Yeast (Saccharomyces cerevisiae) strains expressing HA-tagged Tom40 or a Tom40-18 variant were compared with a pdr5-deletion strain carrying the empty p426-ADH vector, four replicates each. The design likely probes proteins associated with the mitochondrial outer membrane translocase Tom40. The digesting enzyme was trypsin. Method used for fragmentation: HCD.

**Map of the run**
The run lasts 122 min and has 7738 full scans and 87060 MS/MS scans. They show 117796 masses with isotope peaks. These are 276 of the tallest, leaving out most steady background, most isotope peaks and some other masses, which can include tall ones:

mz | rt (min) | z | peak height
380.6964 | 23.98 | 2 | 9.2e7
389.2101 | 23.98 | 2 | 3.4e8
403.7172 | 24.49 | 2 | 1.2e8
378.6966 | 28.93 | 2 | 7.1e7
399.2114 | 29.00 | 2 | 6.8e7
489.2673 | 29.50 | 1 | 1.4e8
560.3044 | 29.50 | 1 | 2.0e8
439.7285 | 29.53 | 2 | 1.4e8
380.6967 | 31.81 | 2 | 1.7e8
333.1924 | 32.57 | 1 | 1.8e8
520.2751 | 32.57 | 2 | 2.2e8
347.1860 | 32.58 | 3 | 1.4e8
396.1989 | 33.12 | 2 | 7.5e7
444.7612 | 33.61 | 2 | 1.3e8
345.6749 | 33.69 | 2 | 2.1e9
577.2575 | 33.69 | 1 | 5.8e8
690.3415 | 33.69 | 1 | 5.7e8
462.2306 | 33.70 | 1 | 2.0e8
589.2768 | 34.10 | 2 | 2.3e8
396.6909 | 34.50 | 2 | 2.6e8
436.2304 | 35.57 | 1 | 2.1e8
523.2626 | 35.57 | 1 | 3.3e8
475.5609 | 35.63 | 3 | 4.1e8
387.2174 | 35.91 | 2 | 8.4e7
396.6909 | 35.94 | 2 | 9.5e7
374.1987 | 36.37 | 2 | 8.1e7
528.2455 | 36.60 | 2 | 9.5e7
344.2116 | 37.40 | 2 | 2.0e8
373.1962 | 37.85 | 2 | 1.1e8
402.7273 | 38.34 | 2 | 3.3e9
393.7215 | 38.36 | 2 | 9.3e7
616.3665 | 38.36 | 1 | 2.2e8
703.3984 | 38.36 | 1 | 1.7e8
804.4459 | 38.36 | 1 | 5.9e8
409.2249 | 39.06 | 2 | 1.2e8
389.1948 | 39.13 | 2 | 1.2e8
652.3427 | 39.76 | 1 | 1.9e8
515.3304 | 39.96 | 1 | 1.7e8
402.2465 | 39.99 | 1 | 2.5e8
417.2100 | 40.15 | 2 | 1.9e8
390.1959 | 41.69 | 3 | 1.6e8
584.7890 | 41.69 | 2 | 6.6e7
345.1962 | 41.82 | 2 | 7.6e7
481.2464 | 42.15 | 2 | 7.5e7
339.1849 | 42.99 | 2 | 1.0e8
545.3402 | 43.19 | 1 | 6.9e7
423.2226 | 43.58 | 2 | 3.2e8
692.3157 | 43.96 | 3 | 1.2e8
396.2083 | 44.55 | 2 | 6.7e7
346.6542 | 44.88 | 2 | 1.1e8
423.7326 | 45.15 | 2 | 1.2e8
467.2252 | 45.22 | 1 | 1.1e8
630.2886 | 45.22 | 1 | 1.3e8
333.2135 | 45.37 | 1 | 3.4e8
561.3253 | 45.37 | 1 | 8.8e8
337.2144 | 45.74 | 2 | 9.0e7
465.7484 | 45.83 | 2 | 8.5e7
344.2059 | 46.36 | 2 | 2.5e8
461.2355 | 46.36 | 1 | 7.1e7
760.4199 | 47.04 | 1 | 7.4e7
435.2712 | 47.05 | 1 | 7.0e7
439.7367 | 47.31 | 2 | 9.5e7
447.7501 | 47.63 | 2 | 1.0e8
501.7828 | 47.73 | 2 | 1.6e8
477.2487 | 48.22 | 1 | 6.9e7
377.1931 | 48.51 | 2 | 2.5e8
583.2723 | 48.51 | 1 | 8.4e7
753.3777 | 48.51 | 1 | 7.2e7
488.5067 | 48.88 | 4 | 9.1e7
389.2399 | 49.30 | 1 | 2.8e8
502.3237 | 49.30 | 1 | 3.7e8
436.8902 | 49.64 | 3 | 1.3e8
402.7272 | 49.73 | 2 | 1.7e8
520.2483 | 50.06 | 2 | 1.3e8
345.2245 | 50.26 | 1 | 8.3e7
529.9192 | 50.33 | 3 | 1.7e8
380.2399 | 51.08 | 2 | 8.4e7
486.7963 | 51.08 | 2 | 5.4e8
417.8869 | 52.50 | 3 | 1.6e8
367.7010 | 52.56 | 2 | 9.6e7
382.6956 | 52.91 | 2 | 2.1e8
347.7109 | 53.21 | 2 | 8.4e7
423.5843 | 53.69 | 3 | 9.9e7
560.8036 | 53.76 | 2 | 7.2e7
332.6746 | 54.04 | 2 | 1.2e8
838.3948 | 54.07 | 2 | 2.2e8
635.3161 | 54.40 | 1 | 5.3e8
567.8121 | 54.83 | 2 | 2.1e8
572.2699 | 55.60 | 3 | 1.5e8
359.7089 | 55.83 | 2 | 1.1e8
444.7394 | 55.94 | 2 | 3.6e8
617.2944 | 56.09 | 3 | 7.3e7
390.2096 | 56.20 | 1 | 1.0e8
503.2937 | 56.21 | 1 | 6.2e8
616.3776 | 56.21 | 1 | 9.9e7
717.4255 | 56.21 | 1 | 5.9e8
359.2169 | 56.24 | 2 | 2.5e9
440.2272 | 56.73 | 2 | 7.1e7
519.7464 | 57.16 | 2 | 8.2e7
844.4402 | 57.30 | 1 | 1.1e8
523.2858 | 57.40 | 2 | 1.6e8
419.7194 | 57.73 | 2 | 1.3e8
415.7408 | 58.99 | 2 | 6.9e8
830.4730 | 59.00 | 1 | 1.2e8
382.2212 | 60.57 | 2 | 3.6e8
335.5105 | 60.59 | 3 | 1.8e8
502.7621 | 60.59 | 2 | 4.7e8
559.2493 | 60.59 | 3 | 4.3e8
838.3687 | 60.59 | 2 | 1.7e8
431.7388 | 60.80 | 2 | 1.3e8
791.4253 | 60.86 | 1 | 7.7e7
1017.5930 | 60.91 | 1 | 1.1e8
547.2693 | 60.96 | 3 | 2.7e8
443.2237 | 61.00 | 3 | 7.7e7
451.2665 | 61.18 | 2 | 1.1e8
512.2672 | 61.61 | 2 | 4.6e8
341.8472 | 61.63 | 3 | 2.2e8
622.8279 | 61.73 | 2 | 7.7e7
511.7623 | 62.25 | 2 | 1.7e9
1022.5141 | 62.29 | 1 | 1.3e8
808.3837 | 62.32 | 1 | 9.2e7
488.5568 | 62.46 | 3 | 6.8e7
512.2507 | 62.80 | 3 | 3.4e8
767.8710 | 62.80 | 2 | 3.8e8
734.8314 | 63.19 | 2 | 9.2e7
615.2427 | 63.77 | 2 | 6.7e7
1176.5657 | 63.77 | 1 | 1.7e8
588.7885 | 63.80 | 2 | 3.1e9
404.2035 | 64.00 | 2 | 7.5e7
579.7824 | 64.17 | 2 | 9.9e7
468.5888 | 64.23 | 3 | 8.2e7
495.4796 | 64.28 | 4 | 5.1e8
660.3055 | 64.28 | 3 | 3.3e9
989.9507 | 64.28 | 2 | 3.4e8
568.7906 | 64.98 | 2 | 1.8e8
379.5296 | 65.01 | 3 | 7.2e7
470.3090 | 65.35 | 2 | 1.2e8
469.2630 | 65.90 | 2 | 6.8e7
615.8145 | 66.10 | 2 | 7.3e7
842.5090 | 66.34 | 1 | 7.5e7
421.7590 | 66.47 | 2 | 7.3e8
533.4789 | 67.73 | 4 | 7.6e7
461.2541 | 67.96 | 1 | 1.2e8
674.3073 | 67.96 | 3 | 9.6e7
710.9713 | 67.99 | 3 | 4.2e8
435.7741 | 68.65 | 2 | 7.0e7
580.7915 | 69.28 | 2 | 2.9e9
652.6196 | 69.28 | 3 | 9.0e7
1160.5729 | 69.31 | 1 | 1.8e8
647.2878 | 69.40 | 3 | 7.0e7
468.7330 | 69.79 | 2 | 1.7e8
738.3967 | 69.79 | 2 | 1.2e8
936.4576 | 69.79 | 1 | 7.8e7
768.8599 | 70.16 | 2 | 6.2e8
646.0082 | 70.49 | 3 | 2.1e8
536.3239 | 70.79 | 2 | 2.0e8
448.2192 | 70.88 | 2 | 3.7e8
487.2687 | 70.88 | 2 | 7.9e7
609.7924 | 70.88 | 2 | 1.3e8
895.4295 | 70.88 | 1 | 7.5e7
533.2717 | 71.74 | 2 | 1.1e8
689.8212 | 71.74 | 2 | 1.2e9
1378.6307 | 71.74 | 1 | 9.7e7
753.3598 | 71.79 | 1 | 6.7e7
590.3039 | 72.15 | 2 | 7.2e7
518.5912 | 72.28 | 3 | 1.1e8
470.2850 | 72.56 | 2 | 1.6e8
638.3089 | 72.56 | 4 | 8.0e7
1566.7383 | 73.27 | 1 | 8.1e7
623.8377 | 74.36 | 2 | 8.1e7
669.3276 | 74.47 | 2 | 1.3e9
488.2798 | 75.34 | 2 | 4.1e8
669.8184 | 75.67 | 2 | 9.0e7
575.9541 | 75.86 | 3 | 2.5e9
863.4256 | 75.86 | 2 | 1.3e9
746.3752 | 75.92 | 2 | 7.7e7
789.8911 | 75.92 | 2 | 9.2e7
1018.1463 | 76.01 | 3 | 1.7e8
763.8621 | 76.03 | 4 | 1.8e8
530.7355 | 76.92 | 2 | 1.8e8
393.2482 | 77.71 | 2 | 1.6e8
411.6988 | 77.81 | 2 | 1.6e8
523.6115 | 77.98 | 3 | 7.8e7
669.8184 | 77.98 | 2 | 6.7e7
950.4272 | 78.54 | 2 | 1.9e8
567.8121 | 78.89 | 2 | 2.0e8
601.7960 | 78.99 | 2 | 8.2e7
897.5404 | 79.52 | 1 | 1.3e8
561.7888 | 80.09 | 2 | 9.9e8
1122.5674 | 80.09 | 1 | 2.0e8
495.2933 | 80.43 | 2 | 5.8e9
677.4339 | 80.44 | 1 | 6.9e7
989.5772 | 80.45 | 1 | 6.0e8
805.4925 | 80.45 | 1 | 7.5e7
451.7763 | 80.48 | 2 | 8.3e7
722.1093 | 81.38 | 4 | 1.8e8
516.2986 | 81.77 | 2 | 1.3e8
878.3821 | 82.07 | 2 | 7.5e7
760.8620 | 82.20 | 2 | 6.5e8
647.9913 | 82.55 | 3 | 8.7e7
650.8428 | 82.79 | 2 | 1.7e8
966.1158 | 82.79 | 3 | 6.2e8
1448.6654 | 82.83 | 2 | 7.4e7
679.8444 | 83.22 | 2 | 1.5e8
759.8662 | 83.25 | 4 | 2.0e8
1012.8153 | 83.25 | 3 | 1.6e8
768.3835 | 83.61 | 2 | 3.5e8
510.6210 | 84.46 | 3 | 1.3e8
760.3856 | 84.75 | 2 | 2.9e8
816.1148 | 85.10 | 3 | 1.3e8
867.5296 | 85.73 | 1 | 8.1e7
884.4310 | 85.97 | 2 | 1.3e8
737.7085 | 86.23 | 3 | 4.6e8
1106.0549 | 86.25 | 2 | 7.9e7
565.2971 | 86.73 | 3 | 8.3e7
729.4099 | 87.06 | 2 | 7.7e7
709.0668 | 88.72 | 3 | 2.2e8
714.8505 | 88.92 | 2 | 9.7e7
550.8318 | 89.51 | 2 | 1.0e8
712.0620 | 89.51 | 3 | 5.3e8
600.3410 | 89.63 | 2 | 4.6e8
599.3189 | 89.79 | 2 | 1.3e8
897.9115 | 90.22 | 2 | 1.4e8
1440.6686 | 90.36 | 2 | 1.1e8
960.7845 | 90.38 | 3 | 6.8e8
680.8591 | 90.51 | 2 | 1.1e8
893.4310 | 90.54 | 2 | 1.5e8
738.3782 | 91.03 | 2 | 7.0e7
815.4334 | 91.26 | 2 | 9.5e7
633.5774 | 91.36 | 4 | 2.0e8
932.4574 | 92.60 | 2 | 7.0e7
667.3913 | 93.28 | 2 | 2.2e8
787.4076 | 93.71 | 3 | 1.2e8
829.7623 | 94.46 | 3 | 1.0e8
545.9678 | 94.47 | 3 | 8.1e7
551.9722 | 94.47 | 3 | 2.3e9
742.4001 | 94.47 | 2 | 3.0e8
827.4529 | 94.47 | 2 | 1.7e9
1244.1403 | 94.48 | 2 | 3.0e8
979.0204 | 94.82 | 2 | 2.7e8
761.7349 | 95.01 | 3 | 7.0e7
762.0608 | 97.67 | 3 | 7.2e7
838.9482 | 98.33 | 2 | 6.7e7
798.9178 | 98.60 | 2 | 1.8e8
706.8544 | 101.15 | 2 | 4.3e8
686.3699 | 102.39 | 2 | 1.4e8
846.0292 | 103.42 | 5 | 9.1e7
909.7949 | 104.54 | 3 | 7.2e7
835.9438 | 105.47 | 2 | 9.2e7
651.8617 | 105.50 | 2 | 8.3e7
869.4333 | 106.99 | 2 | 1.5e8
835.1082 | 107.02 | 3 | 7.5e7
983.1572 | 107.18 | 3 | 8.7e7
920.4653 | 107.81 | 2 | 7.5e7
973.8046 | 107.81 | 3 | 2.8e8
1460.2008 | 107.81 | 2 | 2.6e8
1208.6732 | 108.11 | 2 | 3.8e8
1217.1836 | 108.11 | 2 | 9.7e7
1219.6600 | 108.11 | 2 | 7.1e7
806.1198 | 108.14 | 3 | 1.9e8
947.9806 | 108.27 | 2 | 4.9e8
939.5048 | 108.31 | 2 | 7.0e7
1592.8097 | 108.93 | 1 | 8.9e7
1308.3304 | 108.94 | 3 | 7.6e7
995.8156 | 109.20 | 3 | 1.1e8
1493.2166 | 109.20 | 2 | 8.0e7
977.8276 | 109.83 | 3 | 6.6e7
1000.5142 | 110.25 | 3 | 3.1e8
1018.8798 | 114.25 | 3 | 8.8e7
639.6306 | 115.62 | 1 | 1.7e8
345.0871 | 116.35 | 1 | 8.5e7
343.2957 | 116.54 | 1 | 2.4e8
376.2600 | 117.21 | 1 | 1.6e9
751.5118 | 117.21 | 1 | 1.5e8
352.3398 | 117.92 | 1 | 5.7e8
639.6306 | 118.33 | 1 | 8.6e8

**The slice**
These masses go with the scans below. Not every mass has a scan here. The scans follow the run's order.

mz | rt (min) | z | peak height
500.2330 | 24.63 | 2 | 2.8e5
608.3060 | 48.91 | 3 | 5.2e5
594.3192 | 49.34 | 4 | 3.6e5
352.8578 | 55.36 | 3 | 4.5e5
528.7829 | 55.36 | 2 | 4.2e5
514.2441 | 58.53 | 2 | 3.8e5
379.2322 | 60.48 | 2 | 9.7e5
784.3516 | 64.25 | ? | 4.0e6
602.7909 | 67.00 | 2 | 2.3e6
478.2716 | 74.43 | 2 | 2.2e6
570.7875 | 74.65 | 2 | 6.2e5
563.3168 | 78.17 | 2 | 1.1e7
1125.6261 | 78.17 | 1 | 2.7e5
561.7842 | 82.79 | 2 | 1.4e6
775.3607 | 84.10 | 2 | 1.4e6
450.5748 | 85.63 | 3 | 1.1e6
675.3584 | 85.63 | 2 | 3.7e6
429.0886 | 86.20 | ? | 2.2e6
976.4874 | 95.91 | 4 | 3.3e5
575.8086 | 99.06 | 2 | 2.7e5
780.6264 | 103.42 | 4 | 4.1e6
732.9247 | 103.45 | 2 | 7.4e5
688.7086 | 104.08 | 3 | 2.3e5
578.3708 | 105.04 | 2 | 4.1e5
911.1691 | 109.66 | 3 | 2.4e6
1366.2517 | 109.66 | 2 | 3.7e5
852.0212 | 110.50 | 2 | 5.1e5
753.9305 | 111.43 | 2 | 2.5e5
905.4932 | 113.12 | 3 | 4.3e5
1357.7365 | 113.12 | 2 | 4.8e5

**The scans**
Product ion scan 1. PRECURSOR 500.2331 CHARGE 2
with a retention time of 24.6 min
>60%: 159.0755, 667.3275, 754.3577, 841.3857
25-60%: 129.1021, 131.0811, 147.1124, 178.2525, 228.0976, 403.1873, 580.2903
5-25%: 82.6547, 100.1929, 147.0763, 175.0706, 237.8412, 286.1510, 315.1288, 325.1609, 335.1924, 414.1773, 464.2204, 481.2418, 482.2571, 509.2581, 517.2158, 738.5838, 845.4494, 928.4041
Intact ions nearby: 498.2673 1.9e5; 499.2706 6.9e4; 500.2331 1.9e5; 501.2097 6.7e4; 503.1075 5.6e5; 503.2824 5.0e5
Fragment matches:
147.1124  y1 +K
335.1924  y3 +ST
509.2581  y5 +SS
580.2903  y6 +A
667.3275  y7 +S
754.3577  y8 +S
841.3857  y9 +S
928.4041  y10 +S
159.0755  b2 +AS
129.1021  y1-H2O
325.1609  y7-H2O^2
228.0976  b3-H2O
315.1288  b4-H2O
131.0811  a2
147.0763  internal SS-CO
175.0706  internal SS
ID: ASSSSASSSTK
Probability: 99%

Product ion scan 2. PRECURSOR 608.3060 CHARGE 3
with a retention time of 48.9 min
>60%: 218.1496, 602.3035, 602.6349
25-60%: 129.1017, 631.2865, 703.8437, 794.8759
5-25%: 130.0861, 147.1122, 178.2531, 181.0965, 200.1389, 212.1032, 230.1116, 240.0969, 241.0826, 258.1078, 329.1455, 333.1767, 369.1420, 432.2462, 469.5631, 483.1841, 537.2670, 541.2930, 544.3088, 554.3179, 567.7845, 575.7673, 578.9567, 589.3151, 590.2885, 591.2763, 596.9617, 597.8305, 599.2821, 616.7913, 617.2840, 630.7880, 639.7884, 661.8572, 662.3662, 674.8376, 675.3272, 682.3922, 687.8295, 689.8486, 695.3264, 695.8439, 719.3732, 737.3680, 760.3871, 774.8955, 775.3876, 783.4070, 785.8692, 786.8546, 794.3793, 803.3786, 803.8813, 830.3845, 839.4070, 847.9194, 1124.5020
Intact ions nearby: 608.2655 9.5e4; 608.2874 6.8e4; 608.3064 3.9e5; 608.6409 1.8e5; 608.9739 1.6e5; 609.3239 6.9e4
Fragment matches:
147.1122  y1 +K
218.1496  y2 +A
333.1767  y3 +D
432.2462  y4 +V
682.3922  y6 +HI
541.2930  y9^2 +RNE
597.8305  y10^2 +I
661.8572  y11^2 +Q
719.3732  y12^2 +D
783.4070  y13^2 +Q
847.9194  y14^2 +E
258.1078  b2 +QE
639.7884  b10^2
803.3786  b13^2 +IVD
129.1017  y1-H2O
130.0861  y1-NH3
200.1389  y2-H2O
589.3151  y10-NH3^2
774.8955  y13-NH3^2
839.4070  y14-NH3^2
240.0969  b2-H2O
241.0826  b2-NH3
369.1420  b3-NH3
483.1841  b4-H2O
1124.5020  b9-NH3
630.7880  b10-H2O^2
631.2865  b10-NH3^2
687.8295  b11-NH3^2
737.3680  b12-NH3^2
794.3793  b13-H2O^2
794.8759  b13-NH3^2
830.3845  b14-NH3^2
230.1116  a2
602.3035  p-H2O^3
602.6349  p-NH3^3
803.8813  b13^2 13C
ID: QEQDQIRNEHIVDAK
Probability: 99%

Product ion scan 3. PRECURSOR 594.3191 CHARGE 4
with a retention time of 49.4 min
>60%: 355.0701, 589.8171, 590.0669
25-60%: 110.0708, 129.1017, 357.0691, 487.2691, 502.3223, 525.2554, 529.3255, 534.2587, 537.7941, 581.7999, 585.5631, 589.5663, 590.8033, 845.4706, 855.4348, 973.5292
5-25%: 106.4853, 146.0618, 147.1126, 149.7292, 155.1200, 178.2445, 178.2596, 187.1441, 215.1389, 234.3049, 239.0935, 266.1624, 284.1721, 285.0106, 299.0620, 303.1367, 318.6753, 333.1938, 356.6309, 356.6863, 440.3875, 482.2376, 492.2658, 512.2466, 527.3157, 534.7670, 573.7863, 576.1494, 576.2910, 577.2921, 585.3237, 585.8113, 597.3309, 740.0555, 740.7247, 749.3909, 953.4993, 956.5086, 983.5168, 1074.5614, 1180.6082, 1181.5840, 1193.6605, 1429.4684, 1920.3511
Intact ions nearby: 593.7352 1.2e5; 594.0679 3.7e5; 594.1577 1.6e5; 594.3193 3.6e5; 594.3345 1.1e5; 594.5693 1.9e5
Fragment matches:
147.1126  y1 +K
284.1721  y2 +H
855.4348  y7
983.5168  y8 +K
492.2658  y8^2
1193.6605  y10 +PI
597.3309  y10^2
953.4993  y17^2
318.6753  b6^2
534.2587  b10^2
1180.6082  b11 +I
590.8033  b11^2
129.1017  y1-H2O
266.1624  y2-H2O
482.2376  b9-NH3^2
525.2554  b10-H2O^2
581.7999  b11-H2O^2
589.5663  p-H2O^4
589.8171  p-NH3^4
110.0708  imm. H
590.0669  p-NH3^4 13C
ID: HTTKPAESQSIPIKNNETLHK via the M+1 peak
Probability: 90%

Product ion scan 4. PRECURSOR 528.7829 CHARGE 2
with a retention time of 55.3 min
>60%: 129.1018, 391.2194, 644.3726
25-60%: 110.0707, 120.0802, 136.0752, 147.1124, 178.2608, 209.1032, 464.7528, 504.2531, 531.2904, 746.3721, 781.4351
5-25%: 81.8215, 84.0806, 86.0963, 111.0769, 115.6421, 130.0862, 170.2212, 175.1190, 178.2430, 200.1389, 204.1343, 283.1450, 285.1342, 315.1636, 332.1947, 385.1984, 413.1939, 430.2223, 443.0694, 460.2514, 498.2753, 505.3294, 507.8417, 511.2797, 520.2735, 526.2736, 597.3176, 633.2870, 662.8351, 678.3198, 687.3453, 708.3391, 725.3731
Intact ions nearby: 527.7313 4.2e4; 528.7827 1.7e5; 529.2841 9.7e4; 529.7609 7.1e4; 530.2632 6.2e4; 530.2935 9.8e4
Fragment matches:
147.1124  y1 +K
204.1343  y2 +G
332.1947  y3 +Q
460.2514  y4 +Q
531.2904  y5 +A
644.3726  y6 +L
781.4351  y7 +H
391.2194  y7^2
464.7528  y8^2 +F
413.1939  b4
526.2736  b5 +L
597.3176  b6 +A
725.3731  b7 +Q
129.1018  y1-H2O
130.0862  y1-NH3
315.1636  y3-NH3
708.3391  b7-NH3
385.1984  a4
520.2735  p-NH3^2
285.1342  internal FH
84.0806  imm. K-NH3
86.0963  imm. L/I
110.0707  imm. H
120.0802  imm. F
ID: GAFHLAQQGK
Probability: 99%

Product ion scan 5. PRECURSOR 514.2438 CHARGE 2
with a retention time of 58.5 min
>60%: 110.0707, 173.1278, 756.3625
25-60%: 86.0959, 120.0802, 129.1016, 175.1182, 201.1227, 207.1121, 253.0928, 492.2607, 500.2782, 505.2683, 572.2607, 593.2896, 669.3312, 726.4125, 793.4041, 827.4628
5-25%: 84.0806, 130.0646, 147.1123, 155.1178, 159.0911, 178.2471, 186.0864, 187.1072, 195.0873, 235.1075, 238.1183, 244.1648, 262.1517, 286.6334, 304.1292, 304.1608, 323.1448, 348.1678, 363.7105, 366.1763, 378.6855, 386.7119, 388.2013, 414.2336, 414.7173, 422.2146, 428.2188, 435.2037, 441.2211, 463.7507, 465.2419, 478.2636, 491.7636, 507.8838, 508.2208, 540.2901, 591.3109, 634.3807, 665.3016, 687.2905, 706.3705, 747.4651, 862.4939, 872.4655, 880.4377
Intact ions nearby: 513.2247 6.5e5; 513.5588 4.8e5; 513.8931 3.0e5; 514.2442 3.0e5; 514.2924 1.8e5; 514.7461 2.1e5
Fragment matches:
175.1182  y1 +R
304.1608  y2 +E
441.2211  y3 +H
540.2901  y4 +V
669.3312  y5 +E
756.3625  y6 +S
378.6855  y6^2
428.2188  y7^2 +V
348.1678  internal EVH-H2O
366.1763  internal EVH
110.0707  imm. H
ID: GDVSEVHER
Probability: 99%

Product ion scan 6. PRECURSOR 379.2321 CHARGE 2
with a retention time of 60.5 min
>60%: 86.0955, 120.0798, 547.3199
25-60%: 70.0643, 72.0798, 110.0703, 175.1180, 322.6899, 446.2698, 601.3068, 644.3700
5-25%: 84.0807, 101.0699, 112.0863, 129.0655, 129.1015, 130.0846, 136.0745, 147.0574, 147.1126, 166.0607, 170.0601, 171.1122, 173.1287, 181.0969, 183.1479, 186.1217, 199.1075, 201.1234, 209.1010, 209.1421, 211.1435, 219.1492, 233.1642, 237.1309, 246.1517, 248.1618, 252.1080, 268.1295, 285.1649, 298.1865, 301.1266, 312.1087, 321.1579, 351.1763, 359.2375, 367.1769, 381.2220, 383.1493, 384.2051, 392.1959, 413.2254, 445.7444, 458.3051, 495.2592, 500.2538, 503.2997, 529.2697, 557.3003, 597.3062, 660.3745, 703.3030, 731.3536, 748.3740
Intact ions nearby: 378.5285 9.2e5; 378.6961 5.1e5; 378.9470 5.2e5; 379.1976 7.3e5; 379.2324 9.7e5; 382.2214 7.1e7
Fragment matches:
175.1180  y1 +R
246.1517  y2 +A
359.2375  y3 +L
446.2698  y4 +S
547.3199  y5 +T
644.3700  y6 +P
322.6899  y6^2
211.1435  b2 +LP
183.1479  a2
70.0643  imm. P
86.0955  imm. L/I
112.0863  imm. R-NH3
ID: LPTSLAR
Probability: 90%

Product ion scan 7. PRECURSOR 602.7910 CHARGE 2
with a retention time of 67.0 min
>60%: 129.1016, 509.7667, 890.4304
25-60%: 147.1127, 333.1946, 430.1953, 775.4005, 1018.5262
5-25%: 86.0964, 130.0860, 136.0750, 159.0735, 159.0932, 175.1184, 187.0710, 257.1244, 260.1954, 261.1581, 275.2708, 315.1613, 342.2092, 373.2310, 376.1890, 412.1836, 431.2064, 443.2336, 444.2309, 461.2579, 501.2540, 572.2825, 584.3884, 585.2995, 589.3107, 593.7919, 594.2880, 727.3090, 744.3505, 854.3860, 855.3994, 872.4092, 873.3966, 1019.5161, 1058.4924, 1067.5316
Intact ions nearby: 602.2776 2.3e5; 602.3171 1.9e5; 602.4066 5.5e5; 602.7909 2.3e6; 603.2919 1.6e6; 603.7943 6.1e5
Fragment matches:
147.1127  y1 +K
333.1946  y2 +W
461.2579  y3 +Q
589.3107  y4 +Q
775.4005  y5 +W
890.4304  y6 +D
1018.5262  y7 +K
509.7667  y7^2
187.0710  b2 +GE
315.1613  b3 +K
430.1953  b4 +D
744.3505  b6 +WQ
1058.4924  b8 +QW
129.1016  y1-H2O
130.0860  y1-NH3
444.2309  y3-NH3
572.2825  y4-NH3
872.4092  y6-H2O
873.3966  y6-NH3
501.2540  y7-NH3^2
412.1836  b4-H2O
727.3090  b6-NH3
854.3860  b7-H2O
159.0735  a2
593.7919  p-H2O^2
594.2880  p-NH3^2
257.1244  internal QQ
159.0932  imm. W
ID: GEKDWQQWK
Probability: 99%

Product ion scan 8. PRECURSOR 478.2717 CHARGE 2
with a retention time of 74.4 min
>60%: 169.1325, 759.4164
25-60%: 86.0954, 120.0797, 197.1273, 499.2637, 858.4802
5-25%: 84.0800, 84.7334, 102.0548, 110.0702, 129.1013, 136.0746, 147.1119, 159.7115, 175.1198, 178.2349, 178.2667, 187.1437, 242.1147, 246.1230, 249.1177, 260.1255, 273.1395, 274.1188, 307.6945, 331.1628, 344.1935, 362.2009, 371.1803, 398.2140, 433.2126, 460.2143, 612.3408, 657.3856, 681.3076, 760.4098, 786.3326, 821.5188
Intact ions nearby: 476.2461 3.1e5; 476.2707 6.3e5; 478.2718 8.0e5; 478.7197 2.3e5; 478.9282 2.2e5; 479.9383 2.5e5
Fragment matches:
147.1119  y1 +K
362.2009  y3 +SQ
499.2637  y4 +H
612.3408  y5 +I
759.4164  y6 +F
858.4802  y7 +V
197.1273  b2 +PV
344.1935  b3 +F
129.1013  y1-H2O
169.1325  a2
398.2140  internal FIH
84.0800  imm. K-NH3
86.0954  imm. L/I
110.0702  imm. H
120.0797  imm. F
ID: PVFIHSQK
Probability: 99%

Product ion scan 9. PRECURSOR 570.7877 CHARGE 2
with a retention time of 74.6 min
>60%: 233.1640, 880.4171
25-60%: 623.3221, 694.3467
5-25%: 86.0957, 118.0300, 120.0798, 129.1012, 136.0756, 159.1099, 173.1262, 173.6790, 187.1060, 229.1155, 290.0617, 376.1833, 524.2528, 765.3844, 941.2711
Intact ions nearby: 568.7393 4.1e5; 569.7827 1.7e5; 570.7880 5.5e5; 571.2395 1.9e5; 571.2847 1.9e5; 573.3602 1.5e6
Fragment matches:
524.2528  y4
623.3221  y5 +V
694.3467  y6 +A
765.3844  y7 +A
880.4171  y8 +D
376.1833  b3 +FID
233.1640  a2
229.1155  internal ID
86.0957  imm. L/I
120.0798  imm. F
136.0756  imm. Y
ID: FIDAAVEYGR
Probability: 99%

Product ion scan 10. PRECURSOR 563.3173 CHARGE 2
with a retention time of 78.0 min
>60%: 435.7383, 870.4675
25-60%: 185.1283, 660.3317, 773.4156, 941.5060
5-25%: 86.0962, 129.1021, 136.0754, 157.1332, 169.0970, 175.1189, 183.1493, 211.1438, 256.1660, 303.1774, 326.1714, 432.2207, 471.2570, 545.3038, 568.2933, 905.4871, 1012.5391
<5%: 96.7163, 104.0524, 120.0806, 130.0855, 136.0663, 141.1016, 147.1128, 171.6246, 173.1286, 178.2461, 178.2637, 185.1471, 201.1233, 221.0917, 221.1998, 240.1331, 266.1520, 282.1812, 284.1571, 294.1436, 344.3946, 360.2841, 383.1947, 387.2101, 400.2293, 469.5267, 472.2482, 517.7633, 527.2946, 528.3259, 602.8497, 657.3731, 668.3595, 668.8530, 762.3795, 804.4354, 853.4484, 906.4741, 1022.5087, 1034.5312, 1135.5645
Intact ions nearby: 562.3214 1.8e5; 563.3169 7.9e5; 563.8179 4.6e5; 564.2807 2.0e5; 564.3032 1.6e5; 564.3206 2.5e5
Fragment matches:
175.1189  y1 +R
303.1774  y2 +Q
432.2207  y3 +E
545.3038  y4 +L
660.3317  y5 +D
773.4156  y6 +L
387.2101  y6^2
870.4675  y7 +P
435.7383  y7^2
941.5060  y8 +A
471.2570  y8^2
1012.5391  y9 +A
185.1283  b2 +LA
256.1660  b3 +A
527.2946  y4-H2O
853.4484  y7-NH3
157.1332  a2
141.1016  internal AP-CO
169.0970  internal AP
183.1493  internal PL-CO
211.1438  internal PL
240.1331  internal AAP
282.1812  internal APL
326.1714  internal PLD
86.0962  imm. L/I
ID: LAAPLDLEQR
Probability: 99%
Another precursor seems to contribute: YGMSITETFEKPQR (3+, m/z 562.94): b2 221.0917, y3 400.2293, y4 528.3259, y6 804.4354, y7 905.4871, y8 1034.5312

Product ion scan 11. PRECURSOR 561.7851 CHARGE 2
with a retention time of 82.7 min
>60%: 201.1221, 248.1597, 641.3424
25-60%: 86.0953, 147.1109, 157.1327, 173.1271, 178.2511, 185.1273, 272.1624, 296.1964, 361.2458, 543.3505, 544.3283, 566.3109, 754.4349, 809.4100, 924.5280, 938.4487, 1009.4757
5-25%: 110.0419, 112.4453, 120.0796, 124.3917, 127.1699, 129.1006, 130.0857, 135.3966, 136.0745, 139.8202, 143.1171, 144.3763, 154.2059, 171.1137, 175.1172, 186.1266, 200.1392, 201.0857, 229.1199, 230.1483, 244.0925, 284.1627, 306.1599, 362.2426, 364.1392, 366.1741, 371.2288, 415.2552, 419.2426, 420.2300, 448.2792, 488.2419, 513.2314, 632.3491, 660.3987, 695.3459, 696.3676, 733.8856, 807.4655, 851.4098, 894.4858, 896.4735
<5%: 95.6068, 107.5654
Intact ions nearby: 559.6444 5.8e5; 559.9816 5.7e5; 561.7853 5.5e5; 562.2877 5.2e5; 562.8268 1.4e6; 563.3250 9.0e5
Fragment matches:
175.1172  y1 +R
306.1599  y2 +M
419.2426  y3 +L
566.3109  y4 +F
695.3459  y5 +E
809.4100  y6 +N
938.4487  y7 +E
1009.4757  y8 +A
185.1273  b2 +LA
157.1327  a2
86.0953  imm. L/I
120.0796  imm. F
ID: LAENEFLMR
Probability: 99%

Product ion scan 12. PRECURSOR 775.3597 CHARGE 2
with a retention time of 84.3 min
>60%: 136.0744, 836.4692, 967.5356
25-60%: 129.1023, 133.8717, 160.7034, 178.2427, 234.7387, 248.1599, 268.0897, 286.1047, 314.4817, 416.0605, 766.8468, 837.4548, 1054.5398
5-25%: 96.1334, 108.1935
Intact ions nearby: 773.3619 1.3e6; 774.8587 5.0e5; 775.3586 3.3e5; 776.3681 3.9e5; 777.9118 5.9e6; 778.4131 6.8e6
Fragment matches: none
ID: none found

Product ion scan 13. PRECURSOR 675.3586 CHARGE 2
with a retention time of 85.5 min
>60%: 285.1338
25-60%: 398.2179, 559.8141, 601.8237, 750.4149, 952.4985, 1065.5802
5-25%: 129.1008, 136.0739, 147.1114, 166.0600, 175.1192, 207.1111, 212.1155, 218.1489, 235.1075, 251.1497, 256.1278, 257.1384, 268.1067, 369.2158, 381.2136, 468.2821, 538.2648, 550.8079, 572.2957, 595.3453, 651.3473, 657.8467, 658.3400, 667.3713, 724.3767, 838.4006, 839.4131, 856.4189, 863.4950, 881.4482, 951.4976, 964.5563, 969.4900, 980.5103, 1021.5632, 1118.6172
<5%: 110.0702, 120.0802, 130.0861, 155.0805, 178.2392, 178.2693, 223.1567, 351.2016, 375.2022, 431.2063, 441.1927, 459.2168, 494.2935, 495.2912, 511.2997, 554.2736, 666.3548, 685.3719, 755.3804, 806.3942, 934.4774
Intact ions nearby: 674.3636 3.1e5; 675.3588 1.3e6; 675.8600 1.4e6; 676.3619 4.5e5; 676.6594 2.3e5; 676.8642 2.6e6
Fragment matches:
147.1114  y1 +K
218.1489  y2 +A
381.2136  y3 +Y
494.2935  y4 +I
595.3453  y5 +T
724.3767  y6 +E
839.4131  y7 +D
952.4985  y8 +L
1065.5802  y9 +L
601.8237  y10^2 +H
285.1338  b2 +FH
398.2179  b3 +L
511.2997  b4 +L
755.3804  b6 +DE
856.4189  b7 +T
969.4900  b8 +I
129.1008  y1-H2O
130.0861  y1-NH3
934.4774  y8-H2O
838.4006  b7-H2O
951.4976  b8-H2O
257.1384  a2
666.3548  p-H2O^2
207.1111  internal YA-CO
223.1567  internal HL-CO
235.1075  internal YA
251.1497  internal HL
110.0702  imm. H
120.0802  imm. F
136.0739  imm. Y
ID: FHLLDETIYAK
Probability: 99%

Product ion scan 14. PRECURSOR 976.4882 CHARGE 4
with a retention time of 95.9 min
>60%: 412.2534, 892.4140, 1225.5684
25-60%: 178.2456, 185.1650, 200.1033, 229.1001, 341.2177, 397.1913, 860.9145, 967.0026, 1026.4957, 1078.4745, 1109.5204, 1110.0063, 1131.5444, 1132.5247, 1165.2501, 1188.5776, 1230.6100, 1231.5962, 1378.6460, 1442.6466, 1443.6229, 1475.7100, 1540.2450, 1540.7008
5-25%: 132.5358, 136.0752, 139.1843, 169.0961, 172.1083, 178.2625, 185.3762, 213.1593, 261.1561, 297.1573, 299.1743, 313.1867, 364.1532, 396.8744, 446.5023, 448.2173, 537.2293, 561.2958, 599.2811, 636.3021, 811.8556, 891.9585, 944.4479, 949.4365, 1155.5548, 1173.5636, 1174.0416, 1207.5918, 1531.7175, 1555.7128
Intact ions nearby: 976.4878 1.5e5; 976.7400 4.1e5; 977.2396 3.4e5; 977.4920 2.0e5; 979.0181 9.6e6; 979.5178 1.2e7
Fragment matches:
448.2173  y4
561.2958  y5 +I
949.4365  y8 +EMQ
1078.4745  y9 +E
1225.5684  y10 +F
1109.5204  y19^2
1173.5636  y20^2 +K
1475.7100  y26^2
1131.5444  y31^3
213.1593  b2 +VI
341.2177  b3 +Q
412.2534  b4 +A
185.1650  a2
313.1867  internal IQA
ID: VIQAVGGSIQSTTSDIKPEHLGTC[+71.0371]ALFEEMQIGSER
Probability: 90%

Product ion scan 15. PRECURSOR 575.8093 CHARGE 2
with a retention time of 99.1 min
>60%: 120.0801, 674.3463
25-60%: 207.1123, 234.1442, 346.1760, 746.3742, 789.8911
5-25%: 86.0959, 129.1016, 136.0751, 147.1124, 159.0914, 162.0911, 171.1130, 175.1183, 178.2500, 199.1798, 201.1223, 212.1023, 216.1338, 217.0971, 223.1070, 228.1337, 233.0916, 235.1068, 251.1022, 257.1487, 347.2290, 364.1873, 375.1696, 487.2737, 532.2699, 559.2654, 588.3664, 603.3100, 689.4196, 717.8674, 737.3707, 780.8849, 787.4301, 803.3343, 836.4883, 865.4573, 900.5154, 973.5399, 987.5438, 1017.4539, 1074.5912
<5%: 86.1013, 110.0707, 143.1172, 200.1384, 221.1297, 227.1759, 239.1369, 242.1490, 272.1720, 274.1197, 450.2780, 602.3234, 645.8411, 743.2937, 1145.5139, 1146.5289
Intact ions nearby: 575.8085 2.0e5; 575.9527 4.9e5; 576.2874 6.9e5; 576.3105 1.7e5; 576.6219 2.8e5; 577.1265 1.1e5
Fragment matches:
175.1183  y1 +R
532.2699  y4 +LED
603.3100  y5 +A
674.3463  y6 +A
787.4301  y7 +I
900.5154  y8 +L
987.5438  y9 +S
251.1022  b2 +YS
364.1873  b3 +L
233.0916  b2-H2O
346.1760  b3-H2O
223.1070  a2
86.0959  imm. L/I
136.0751  imm. Y
ID: YSLIAALEDR
Probability: 99%

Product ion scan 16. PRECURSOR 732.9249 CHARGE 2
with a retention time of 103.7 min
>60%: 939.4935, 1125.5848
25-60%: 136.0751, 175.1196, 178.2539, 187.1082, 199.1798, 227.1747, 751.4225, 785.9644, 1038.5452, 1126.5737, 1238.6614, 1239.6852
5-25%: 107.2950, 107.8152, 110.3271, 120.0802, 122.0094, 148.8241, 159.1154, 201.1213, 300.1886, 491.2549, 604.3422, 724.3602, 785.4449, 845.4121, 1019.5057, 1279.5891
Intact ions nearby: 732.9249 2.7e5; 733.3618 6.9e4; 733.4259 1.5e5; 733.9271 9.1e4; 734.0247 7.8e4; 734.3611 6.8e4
Fragment matches:
175.1196  y1 +R
491.2549  y4 +TSQ
604.3422  y5 +I
751.4225  y6 +F
939.4935  y8 +ST
1038.5452  y9 +V
1125.5848  y10 +S
1238.6614  y11 +L
227.1747  b2 +IL
199.1798  a2
187.1082  internal SV
201.1213  internal LS
300.1886  internal LSV
120.0802  imm. F
ID: ILLSVSTFITSQR
Probability: 99%

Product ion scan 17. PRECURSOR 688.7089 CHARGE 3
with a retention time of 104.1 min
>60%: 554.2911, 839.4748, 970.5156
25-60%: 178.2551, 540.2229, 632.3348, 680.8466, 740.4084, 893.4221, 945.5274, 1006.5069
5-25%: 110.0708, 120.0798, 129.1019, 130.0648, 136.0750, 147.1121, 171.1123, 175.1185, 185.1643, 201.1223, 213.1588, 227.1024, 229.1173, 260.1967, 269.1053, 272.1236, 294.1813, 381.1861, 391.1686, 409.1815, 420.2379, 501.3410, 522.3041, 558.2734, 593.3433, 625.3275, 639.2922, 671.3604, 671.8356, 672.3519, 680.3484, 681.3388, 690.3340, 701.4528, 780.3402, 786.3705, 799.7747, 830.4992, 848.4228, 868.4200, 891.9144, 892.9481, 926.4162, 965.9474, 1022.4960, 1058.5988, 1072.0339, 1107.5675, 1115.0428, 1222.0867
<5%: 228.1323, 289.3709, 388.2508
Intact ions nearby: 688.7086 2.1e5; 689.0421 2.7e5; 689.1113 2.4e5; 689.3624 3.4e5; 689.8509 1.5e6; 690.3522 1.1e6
Fragment matches:
147.1121  y1 +K
260.1967  y2 +L
388.2508  y3 +Q
501.3410  y4 +L
701.4528  y6 +SL
830.4992  y7 +E
945.5274  y8 +D
1058.5988  y9 +I
780.3402  b6
893.4221  b7 +L
1006.5069  b8 +L
129.1019  y1-H2O
136.0750  imm. Y
ID: KTEEEYLLIDESLLQLK
Probability: 99%

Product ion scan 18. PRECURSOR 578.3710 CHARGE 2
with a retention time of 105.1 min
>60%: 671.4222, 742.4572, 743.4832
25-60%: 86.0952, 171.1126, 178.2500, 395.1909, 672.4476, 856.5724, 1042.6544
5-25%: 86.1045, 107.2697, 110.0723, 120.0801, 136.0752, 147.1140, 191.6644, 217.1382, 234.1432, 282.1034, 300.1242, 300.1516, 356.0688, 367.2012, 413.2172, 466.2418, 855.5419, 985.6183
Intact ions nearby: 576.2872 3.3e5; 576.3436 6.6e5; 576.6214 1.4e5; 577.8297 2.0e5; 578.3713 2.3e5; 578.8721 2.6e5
Fragment matches:
147.1140  y1 +K
234.1432  y2 +S
672.4476  y6
743.4832  y7 +A
856.5724  y8 +L
985.6183  y9 +E
1042.6544  y10 +G
171.1126  b2 +IG
300.1516  b3 +E
86.0952  imm. L/I
ID: IGELALLLVSK
Probability: 99%

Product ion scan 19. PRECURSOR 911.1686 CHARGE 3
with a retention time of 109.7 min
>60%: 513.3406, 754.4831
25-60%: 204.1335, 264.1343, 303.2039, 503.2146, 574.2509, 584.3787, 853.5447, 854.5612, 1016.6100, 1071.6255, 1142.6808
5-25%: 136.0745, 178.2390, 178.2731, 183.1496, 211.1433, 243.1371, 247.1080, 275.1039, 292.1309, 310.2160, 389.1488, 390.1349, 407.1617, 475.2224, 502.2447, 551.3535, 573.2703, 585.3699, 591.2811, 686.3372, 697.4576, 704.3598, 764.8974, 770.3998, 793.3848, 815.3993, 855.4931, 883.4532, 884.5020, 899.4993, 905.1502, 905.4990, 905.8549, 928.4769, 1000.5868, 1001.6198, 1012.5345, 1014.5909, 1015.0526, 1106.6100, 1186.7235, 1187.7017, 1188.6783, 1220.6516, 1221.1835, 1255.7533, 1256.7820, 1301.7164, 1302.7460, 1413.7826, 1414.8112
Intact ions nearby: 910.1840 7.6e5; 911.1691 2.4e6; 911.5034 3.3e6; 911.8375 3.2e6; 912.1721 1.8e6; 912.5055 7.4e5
Fragment matches:
204.1335  y2 +GK
303.2039  y3 +V
513.3406  y5 +PL
584.3787  y6 +A
697.4576  y7 +I
754.4831  y8 +G
853.5447  y9 +V
1016.6100  y10 +Y
1186.7235  y12 +GI
1414.8112  y14 +LD
1014.5909  y19^2
292.1309  b2 +QY
407.1617  b3 +D
591.2811  b5 +LA
704.3598  b6 +I
884.5020  y17-H2O^2
275.1039  b2-NH3
389.1488  b3-H2O
390.1349  b3-NH3
503.2146  b4-NH3
573.2703  b5-H2O
574.2509  b5-NH3
686.3372  b6-H2O
815.3993  b7-H2O
928.4769  b8-H2O
793.3848  b14-NH3^2
264.1343  a2
905.1502  p-H2O^3
905.4990  p-NH3^3
183.1496  internal PL-CO
211.1433  internal PL
310.2160  internal PLV
136.0745  imm. Y
ID: QYDLAIELENKLDGIYVGIAPLVGK
Probability: 99%

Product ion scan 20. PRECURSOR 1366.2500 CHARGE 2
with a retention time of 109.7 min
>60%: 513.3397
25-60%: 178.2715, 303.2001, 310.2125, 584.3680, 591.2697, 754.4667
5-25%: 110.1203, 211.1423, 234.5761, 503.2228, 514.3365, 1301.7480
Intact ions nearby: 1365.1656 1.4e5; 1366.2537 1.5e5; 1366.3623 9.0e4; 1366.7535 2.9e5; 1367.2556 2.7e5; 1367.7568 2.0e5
Same neutral mass as scan 19, at another charge and at about the same time. The peaks in common include that scan's b5, y3, y5, y6 and y8.
Fragment matches:
303.2001  y3 +VGK
513.3397  y5 +PL
584.3680  y6 +A
754.4667  y8 +GI
1301.7480  y13
591.2697  b5
503.2228  b4-NH3
211.1423  internal PL
310.2125  internal PLV
ID: QYDLAIELENKLDGIYVGIAPLVGK
Probability: 60%
Other possibilities: anything else [40%]

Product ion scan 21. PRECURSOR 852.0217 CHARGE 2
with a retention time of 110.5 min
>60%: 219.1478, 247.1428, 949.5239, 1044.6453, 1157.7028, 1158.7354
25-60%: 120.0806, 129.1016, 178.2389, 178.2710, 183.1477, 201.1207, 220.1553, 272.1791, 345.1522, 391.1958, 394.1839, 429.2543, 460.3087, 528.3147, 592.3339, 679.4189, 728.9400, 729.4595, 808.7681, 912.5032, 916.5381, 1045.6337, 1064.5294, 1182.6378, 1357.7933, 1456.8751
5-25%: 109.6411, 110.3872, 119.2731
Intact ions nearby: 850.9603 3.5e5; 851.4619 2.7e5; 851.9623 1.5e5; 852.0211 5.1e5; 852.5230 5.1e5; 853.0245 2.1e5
Fragment matches:
460.3087  y4
916.5381  y8
1044.6453  y9 +K
1157.7028  y10 +I
1357.7933  y12 +TV
679.4189  y12^2
1456.8751  y13 +V
728.9400  y13^2
247.1428  b2 +FV
129.1016  y1-H2O
429.2543  b4-H2O
528.3147  b5-H2O
219.1478  a2
201.1207  internal VT
120.0806  imm. F
ID: FVVTVIKDLLDLTVK
Probability: 90%

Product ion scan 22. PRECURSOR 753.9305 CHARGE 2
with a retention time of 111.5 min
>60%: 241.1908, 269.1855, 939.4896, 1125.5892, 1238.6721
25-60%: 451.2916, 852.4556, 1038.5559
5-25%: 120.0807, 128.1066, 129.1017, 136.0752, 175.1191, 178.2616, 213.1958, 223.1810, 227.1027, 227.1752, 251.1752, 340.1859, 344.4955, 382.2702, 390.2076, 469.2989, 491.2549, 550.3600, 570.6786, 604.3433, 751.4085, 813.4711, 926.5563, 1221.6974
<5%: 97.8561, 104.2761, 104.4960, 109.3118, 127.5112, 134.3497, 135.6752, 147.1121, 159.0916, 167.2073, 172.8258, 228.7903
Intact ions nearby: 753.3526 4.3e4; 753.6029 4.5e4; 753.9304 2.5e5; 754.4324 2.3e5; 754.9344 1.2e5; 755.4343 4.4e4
Relative to scan 16, the neutral mass is about 42.01 Da heavier. The peaks in common include that scan's y1, y4, y5, y6, y8, y9, y10 and y11. Shifted by that mass: scan 16's b2 to 269.1855.
Fragment matches:
175.1191  y1 +R
390.2076  y3 +SQ
491.2549  y4 +T
604.3433  y5 +I
751.4085  y6 +F
852.4556  y7 +T
939.4896  y8 +S
1038.5559  y9 +V
1125.5892  y10 +S
1238.6721  y11 +L
269.1855  b2 +[Acetyl]-IL
382.2702  b3 +L
469.2989  b4 +S
251.1752  b2-H2O
451.2916  b4-H2O
550.3600  b5-H2O
128.1066  a1
241.1908  a2
227.1752  internal LL
120.0807  imm. F
ID: [Acetyl]-ILLSVSTFITSQR
Probability: 85%
Other possibilities: anything else [15%]

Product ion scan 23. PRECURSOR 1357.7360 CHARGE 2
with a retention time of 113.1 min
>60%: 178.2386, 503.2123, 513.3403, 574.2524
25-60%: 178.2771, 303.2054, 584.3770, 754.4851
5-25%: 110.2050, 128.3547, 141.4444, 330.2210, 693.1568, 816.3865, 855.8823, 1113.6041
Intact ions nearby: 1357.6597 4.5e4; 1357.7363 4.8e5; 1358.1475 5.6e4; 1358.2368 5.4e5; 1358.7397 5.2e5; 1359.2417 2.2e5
Relative to scan 19, this peptide measures about 17.03 Da lighter. The peaks in common include that scan's y3, y5, y6 and y8. Moved by the same mass: that scan's b5 to 574.2524.
Fragment matches:
303.2054  y3 +VGK
513.3403  y5 +PL
584.3770  y6 +A
754.4851  y8 +GI
503.2123  b4
574.2524  b5 +A
816.3865  b7 +IE
ID: [Gln->pyro-Glu]-QYDLAIELENKLDGIYVGIAPLVGK
Probability: 90%

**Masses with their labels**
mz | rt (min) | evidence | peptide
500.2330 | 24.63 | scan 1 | ASSSSASSSTK
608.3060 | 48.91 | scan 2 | QEQDQIRNEHIVDAK
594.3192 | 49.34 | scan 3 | HTTKPAESQSIPIKNNETLHK via the M+1 peak
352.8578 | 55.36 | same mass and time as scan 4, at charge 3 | GAFHLAQQGK
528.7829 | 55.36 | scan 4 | GAFHLAQQGK
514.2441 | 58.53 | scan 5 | GDVSEVHER
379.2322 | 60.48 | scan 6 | LPTSLAR
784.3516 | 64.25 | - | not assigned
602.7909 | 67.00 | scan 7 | GEKDWQQWK
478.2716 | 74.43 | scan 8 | PVFIHSQK
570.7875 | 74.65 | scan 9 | FIDAAVEYGR
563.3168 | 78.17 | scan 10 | LAAPLDLEQR
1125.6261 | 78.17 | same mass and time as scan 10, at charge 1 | LAAPLDLEQR
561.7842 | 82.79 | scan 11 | LAENEFLMR
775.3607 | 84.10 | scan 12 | not assigned
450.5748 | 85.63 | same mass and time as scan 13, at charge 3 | FHLLDETIYAK
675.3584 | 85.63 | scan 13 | FHLLDETIYAK
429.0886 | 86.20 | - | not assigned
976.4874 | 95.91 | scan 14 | VIQAVGGSIQSTTSDIKPEHLGTC[+71.0371]ALFEEMQIGSER
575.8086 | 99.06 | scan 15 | YSLIAALEDR
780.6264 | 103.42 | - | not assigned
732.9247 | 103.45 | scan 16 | ILLSVSTFITSQR
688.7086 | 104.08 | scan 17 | KTEEEYLLIDESLLQLK
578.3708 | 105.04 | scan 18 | IGELALLLVSK
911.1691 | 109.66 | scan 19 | QYDLAIELENKLDGIYVGIAPLVGK
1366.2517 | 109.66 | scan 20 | QYDLAIELENKLDGIYVGIAPLVGK (uncertain)
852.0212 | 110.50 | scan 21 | FVVTVIKDLLDLTVK
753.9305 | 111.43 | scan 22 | [Acetyl]-ILLSVSTFITSQR
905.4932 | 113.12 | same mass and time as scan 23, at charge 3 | [Gln->pyro-Glu]-QYDLAIELENKLDGIYVGIAPLVGK
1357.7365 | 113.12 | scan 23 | [Gln->pyro-Glu]-QYDLAIELENKLDGIYVGIAPLVGK